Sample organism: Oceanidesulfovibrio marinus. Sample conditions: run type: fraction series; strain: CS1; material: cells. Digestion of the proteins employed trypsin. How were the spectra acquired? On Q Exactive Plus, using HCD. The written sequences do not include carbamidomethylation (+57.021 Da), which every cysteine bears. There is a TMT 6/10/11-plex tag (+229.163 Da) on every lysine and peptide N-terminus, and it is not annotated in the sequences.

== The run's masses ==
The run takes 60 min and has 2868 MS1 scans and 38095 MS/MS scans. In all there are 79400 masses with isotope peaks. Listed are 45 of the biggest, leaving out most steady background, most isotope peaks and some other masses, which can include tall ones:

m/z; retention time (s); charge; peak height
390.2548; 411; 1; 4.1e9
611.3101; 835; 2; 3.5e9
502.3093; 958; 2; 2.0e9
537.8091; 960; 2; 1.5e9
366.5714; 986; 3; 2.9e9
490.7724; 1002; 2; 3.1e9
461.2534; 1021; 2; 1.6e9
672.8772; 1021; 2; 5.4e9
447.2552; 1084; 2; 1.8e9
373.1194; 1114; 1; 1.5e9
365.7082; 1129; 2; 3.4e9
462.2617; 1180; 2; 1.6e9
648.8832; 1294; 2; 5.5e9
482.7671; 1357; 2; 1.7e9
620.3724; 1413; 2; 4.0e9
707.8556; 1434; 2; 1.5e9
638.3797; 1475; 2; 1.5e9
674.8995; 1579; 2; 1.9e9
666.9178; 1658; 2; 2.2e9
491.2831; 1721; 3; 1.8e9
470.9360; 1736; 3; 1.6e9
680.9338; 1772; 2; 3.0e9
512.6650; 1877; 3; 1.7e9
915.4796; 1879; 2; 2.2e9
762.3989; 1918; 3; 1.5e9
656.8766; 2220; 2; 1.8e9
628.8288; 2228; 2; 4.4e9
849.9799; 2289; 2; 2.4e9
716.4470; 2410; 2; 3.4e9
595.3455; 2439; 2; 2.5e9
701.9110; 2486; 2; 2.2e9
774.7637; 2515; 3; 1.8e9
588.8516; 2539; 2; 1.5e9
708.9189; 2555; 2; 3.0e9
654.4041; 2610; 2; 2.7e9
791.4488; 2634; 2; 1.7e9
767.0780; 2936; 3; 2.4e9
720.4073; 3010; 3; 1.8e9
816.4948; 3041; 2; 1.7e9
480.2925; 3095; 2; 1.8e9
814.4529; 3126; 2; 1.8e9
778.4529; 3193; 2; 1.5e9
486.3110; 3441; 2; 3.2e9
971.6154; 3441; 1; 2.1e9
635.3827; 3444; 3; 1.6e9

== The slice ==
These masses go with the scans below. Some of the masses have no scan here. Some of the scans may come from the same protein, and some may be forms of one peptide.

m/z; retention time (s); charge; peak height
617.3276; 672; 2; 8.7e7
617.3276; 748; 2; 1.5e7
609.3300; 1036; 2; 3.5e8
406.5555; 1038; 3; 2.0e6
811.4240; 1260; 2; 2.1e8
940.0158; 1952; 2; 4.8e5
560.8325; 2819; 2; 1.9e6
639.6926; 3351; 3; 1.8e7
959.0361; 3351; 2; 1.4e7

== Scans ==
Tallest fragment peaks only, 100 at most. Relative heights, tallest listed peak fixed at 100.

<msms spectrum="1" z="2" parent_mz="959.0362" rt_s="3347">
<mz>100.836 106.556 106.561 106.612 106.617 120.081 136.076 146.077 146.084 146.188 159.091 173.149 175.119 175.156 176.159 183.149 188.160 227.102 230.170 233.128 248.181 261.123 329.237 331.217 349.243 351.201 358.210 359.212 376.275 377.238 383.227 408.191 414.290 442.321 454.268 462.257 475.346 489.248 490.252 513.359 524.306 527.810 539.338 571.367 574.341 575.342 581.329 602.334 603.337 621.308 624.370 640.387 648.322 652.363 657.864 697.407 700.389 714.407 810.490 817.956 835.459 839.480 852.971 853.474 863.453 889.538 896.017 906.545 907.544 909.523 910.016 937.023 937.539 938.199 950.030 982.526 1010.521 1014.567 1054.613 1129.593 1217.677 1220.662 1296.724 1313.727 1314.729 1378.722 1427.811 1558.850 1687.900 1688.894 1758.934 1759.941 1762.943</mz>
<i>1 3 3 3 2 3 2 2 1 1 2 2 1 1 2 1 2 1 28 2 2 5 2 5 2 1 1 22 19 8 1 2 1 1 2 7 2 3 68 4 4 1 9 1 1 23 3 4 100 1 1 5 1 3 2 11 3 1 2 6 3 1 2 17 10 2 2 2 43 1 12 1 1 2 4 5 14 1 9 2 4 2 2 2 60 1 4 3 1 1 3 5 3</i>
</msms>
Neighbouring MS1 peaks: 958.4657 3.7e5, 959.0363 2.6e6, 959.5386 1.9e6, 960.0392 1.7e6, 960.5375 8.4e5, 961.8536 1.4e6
Matched peaks:
376.275: y1 +K
539.338: y2 +Y
640.387: y3 +T
697.407: y4 +G
810.490: y5 +L
907.544: y6 +P
1054.613: y7 +F
527.810: y7(2+)
1217.677: y8 +Y
1314.729: y9 +P
657.864: y9(2+)
1427.811: y10 +I
714.407: y10(2+)
1558.850: y11 +M
359.212: b1 +E
490.252: b2 +M
603.337: b3 +I
700.389: b4 +P
863.453: b5 +Y
1010.521: b6 +F
1220.662: b8 +PL
1378.722: b10 +GT
889.538: y6-18
1296.724: y9-18
331.217: a1
462.257: a2
575.342: a3
835.459: a5
982.526: a6
950.030: p-18(2+)
233.128: int. PY-28
261.123: int. PY
358.210: int. FPL
408.191: int. PYF
120.081: immonium F
136.076: immonium Y
230.170: tag ion
Ranking: {"EMIPYFPLGTYK": "confident"}
From: 2-oxoglutarate oxidoreductase (DQK91_04190, A0A6P1ZN89)

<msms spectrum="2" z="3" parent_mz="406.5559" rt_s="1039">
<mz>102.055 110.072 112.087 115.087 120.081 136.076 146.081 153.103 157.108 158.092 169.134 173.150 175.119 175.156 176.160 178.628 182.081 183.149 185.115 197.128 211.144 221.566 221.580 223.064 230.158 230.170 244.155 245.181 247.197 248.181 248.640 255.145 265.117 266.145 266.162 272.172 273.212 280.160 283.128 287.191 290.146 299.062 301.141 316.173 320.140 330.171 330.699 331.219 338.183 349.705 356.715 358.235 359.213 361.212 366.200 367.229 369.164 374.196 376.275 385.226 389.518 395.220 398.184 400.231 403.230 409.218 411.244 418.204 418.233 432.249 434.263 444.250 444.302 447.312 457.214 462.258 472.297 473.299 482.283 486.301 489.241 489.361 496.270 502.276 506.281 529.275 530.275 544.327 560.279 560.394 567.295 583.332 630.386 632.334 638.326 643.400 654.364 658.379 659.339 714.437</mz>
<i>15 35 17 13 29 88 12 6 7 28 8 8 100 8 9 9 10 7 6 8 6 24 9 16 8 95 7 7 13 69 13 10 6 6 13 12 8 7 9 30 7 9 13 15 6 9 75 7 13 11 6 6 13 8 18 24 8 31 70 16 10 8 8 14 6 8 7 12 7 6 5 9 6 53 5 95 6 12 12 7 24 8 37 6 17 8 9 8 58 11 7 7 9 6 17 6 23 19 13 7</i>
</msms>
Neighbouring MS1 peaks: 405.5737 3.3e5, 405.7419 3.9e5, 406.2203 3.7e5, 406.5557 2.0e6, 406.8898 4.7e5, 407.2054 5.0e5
Matched peaks:
175.119: y1 +R
418.204: y3 +NE
489.241: y4 +A
560.279: y5 +A
361.212: b1 +M
462.258: b2 +T
658.379: b4 +PV
157.108: y1-18
158.092: y1-17
444.250: b2-18
434.263: a2
630.386: a4
102.055: immonium E
112.087: immonium R-17
230.170: tag ion
Ranking: {"MTPVAANER": "confident"}
From: 2-oxoglutarate oxidoreductase (DQK91_04190, A0A6P1ZN89)

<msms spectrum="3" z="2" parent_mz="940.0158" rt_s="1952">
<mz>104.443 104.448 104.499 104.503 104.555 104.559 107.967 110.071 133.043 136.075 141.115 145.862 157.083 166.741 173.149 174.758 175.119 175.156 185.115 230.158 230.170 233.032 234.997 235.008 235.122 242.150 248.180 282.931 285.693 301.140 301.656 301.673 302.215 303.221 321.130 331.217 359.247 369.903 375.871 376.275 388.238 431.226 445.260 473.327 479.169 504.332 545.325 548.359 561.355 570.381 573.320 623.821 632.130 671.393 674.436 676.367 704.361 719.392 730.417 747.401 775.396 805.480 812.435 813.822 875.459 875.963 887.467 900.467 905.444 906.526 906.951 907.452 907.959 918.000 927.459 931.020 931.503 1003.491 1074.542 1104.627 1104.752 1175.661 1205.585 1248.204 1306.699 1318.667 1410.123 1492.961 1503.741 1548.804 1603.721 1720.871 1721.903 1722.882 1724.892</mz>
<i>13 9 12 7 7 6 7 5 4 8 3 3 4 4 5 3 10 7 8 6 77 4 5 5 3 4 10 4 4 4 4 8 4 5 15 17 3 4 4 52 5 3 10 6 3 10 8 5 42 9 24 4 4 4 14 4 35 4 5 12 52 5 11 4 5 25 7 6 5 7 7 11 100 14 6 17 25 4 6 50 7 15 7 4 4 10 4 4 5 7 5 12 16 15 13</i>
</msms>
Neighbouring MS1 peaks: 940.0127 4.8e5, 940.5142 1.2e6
Matched peaks:
376.275: y1 +K
504.332: y2 +Q
561.355: y3 +G
674.436: y4 +I
805.480: y5 +M
906.526: y6 +T
1104.627: y8 +PT
1175.661: y9 +A
1306.699: y10 +M
1548.804: y13 +GGQ
331.217: b1 +T
388.238: b2 +G
445.260: b3 +G
573.320: b4 +Q
704.361: b5 +M
775.396: b6 +A
1074.542: b9 +PTT
1205.585: b10 +M
1318.667: b11 +I
1503.741: b13 +GQ
359.247: y1-17
303.221: a1
545.325: a4
676.367: a5
747.401: a6
931.503: p-17(2+)
230.170: tag ion
Ranking: {"TGGQMAPTTMIGQK": "confident"}
From: 2-oxoglutarate oxidoreductase (DQK91_04190, A0A6P1ZN89)

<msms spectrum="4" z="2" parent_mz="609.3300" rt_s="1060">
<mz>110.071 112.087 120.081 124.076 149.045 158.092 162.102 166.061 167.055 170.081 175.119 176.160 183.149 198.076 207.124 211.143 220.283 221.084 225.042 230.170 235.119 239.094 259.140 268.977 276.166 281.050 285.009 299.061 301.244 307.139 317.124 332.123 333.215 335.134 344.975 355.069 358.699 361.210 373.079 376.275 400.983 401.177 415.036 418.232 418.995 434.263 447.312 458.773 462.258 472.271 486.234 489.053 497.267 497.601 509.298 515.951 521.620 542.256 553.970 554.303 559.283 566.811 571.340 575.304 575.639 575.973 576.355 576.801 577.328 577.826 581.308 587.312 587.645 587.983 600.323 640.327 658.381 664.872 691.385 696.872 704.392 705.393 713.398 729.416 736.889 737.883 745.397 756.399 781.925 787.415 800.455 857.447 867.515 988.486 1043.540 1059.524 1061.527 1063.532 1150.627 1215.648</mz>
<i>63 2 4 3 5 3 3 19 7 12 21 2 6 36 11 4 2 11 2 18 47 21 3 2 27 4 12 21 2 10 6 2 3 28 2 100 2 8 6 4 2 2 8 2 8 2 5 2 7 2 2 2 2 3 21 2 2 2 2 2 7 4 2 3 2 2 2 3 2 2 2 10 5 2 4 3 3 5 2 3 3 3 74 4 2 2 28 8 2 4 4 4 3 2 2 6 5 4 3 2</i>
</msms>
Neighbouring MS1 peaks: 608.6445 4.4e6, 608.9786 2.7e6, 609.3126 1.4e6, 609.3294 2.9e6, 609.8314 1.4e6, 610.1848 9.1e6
Same neutral mass as scan 2, at another charge and at about the same time. Shared peaks include scan 2's b1, b2, b4 and y1.
Matched peaks:
175.119: y1 +R
756.399: y7
857.447: y8 +T
361.210: b1 +M
462.258: b2 +T
658.381: b4 +PV
729.416: b5 +A
800.455: b6 +A
1043.540: b8 +NE
158.092: y1-17
401.177: y3-17
333.215: a1
434.263: a2
600.323: p-18(2+)
112.087: immonium R-17
230.170: tag ion
Ranking: {"MTPVAANER": "probable"}
From: 2-oxoglutarate oxidoreductase (DQK91_04190, A0A6P1ZN89)

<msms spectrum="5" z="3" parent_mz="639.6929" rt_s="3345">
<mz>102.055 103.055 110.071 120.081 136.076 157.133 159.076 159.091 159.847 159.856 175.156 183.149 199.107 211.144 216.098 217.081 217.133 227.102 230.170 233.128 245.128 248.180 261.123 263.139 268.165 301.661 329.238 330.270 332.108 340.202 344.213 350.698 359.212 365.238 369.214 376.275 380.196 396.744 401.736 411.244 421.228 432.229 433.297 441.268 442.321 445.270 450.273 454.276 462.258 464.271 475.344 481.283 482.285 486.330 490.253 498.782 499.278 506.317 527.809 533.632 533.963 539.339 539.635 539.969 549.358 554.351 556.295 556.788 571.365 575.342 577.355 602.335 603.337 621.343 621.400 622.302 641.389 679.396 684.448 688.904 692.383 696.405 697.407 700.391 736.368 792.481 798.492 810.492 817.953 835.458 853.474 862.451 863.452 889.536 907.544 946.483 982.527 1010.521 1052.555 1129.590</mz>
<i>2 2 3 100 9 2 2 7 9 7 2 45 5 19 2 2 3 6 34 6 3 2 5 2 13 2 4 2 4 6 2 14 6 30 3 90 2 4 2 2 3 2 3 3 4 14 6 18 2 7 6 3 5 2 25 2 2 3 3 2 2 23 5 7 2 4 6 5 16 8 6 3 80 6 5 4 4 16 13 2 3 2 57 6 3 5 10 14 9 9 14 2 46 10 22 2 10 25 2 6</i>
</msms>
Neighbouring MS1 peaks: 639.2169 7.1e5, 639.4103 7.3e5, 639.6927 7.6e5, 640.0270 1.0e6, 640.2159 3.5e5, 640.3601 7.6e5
The same neutral mass as scan 1, at another charge and at about the same time. The peaks in common include that scan's b5, b6, y1, y2, y4, y5, y6 and y7(2+).
Matched peaks:
376.275: y1 +K
539.339: y2 +Y
697.407: y4 +GT
810.492: y5 +L
907.544: y6 +P
454.276: y6(2+)
527.809: y7(2+) +F
359.212: b1 +E
490.253: b2 +M
603.337: b3 +I
700.391: b4 +P
863.452: b5 +Y
1010.521: b6 +F
679.396: y4-18
340.202: y4-18(2+)
792.481: y5-18
396.744: y5-18(2+)
889.536: y6-18
445.270: y6-18(2+)
462.258: a2
575.342: a3
835.458: a5
982.527: a6
159.076: int. GT
183.149: int. IP-28
211.144: int. IP
217.133: int. FP-28
233.128: int. PY-28
245.128: int. FP
261.123: int. PY
268.165: int. PLG
369.214: int. PLGT
102.055: immonium E
120.081: immonium F
136.076: immonium Y
230.170: tag ion
Ranking: {"EMIPYFPLGTYK": "confident"}
From: 2-oxoglutarate oxidoreductase (DQK91_04190, A0A6P1ZN89)

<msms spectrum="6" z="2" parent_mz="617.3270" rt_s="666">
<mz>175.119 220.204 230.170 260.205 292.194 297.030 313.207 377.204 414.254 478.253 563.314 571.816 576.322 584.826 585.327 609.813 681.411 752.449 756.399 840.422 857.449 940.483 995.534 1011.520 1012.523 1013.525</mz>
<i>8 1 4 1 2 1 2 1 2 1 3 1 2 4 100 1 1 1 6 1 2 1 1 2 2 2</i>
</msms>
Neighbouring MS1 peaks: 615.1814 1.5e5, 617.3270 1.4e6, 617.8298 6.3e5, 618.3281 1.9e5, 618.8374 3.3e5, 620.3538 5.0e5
Compared with scan 2, this peptide measures about 15.99 Da heavier. Recurring here: that scan's y1. Shifted by that mass: scan 2's b1 to 377.204, b2 to 478.253.
Matched peaks:
175.119: y1 +R
756.399: y7
857.449: y8 +T
377.204: b1 +M[+15.9949]
478.253: b2 +T
840.422: y8-17
414.254: b2-64
681.411: b5-64
752.449: b6-64
995.534: b8-64
585.327: p-64(2+)
230.170: tag ion
Ranking: {"M[+15.9949]TPVAANER": "probable"}
From: 2-oxoglutarate oxidoreductase (DQK91_04190, A0A6P1ZN89)

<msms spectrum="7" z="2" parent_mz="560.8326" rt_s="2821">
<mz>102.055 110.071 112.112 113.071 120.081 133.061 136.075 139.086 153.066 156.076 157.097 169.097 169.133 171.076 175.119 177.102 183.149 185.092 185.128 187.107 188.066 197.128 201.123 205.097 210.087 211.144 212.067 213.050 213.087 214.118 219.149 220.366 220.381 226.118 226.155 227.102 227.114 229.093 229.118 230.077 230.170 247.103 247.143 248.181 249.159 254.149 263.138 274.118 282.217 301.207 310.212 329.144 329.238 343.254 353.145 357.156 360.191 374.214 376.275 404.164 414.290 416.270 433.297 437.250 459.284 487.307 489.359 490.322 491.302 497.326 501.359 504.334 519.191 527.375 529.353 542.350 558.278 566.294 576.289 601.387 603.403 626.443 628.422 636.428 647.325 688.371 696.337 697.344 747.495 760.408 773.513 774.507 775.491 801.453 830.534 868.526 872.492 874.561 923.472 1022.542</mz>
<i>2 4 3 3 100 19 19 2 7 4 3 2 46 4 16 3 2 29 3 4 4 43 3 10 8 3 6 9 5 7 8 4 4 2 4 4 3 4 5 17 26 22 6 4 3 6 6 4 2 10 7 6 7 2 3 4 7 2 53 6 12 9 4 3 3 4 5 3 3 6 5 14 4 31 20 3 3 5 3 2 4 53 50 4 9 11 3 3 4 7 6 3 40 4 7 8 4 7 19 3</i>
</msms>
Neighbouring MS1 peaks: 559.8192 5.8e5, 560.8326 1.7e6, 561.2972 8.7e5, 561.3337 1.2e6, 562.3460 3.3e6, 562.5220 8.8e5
Matched peaks:
133.061: y1 +N
247.103: y2 +N
329.238: b1 +V
416.270: b2 +S
529.353: b3 +I
628.422: b4 +V
775.491: b5 +F
874.561: b6 +V
229.093: y2-18
230.077: y2-17
329.144: y3-17
688.371: y6-17
501.359: a3
747.495: a5
120.081: immonium F
230.170: tag ion
Ranking: {"VSIVFVNN": "confident"}
From: 2-oxoglutarate oxidoreductase (DQK91_04190, A0A6P1ZN89)

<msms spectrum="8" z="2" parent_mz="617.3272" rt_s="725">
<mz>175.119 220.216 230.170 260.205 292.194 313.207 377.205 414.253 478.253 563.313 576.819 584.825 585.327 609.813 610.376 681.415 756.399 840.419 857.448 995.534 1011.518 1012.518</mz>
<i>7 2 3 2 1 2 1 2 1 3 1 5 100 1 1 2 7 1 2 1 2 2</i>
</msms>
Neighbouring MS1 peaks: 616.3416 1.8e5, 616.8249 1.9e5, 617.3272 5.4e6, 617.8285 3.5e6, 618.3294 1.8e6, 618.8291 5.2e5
Same precursor as scan 6. Shared peaks include scan 6's b1, b2, y1, y7 and y8.
Matched peaks:
175.119: y1 +R
756.399: y7
857.448: y8 +T
377.205: b1 +M[+15.9949]
478.253: b2 +T
840.419: y8-17
414.253: b2-64
610.376: b4-64
681.415: b5-64
995.534: b8-64
585.327: p-64(2+)
230.170: tag ion
Ranking: {"M[+15.9949]TPVAANER": "probable"}
From: 2-oxoglutarate oxidoreductase (DQK91_04190, A0A6P1ZN89)

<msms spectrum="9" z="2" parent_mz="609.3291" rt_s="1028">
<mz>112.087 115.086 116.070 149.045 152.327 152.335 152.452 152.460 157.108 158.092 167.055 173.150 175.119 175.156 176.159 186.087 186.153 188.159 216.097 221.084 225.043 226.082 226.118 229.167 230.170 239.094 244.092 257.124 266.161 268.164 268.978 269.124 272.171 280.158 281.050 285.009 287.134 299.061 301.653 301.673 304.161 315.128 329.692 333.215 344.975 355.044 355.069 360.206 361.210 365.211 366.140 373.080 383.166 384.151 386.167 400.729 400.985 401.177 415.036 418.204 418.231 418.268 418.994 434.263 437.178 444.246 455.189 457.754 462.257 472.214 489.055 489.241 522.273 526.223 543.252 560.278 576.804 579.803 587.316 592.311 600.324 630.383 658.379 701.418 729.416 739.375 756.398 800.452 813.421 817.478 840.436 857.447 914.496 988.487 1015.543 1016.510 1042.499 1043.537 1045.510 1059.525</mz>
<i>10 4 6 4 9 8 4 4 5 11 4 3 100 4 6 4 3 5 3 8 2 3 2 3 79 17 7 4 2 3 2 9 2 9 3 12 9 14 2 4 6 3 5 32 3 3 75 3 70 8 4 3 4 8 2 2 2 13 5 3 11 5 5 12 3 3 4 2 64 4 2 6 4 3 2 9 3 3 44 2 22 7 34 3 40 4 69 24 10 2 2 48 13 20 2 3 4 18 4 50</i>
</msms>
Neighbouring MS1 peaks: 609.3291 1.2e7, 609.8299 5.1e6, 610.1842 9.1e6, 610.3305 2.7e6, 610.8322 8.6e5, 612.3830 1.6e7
Same precursor as scan 4. The peaks in common include scan 4's b2, b4, b5, b6, b8, y1, y7 and y8.
Matched peaks:
175.119: y1 +R
304.161: y2 +E
418.204: y3 +N
489.241: y4 +A
560.278: y5 +A
756.398: y7 +PV
857.447: y8 +T
361.210: b1 +M
462.257: b2 +T
658.379: b4 +PV
729.416: b5 +A
800.452: b6 +A
914.496: b7 +N
1043.537: b8 +E
157.108: y1-18
158.092: y1-17
287.134: y2-17
401.177: y3-17
472.214: y4-17
543.252: y5-17
739.375: y7-17
444.246: b2-18
333.215: a1
434.263: a2
630.383: a4
701.418: a5
1015.543: a8
600.324: p-18(2+)
186.087: int. AN
216.097: int. NE-28
226.082: int. NE-18
244.092: int. NE
257.124: int. AAN
268.164: int. PVA
315.128: int. ANE
386.167: int. AANE
112.087: immonium R-17
230.170: tag ion
Ranking: {"MTPVAANER": "confident"}
From: 2-oxoglutarate oxidoreductase (DQK91_04190, A0A6P1ZN89)

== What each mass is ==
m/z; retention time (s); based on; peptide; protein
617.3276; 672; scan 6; M[+15.9949]TPVAANER; 2-oxoglutarate oxidoreductase (A0A6P1ZN89)
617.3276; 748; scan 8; M[+15.9949]TPVAANER; 2-oxoglutarate oxidoreductase (A0A6P1ZN89)
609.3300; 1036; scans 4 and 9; MTPVAANER; 2-oxoglutarate oxidoreductase (A0A6P1ZN89)
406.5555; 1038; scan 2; MTPVAANER; 2-oxoglutarate oxidoreductase (A0A6P1ZN89)
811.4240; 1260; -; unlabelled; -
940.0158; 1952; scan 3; TGGQMAPTTMIGQK; 2-oxoglutarate oxidoreductase (A0A6P1ZN89)
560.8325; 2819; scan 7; VSIVFVNN; 2-oxoglutarate oxidoreductase (A0A6P1ZN89)
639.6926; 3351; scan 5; EMIPYFPLGTYK; 2-oxoglutarate oxidoreductase (A0A6P1ZN89)
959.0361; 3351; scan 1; EMIPYFPLGTYK; 2-oxoglutarate oxidoreductase (A0A6P1ZN89)

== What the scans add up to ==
- Scans 1, 2, 3, 4, 5, 6, 7, 8 and 9: 4 peptides of 2-oxoglutarate oxidoreductase (DQK91_04190, A0A6P1ZN89). These scans cover residues 120-127, 133-146, 224-232 and 236-247 of its 250 residues.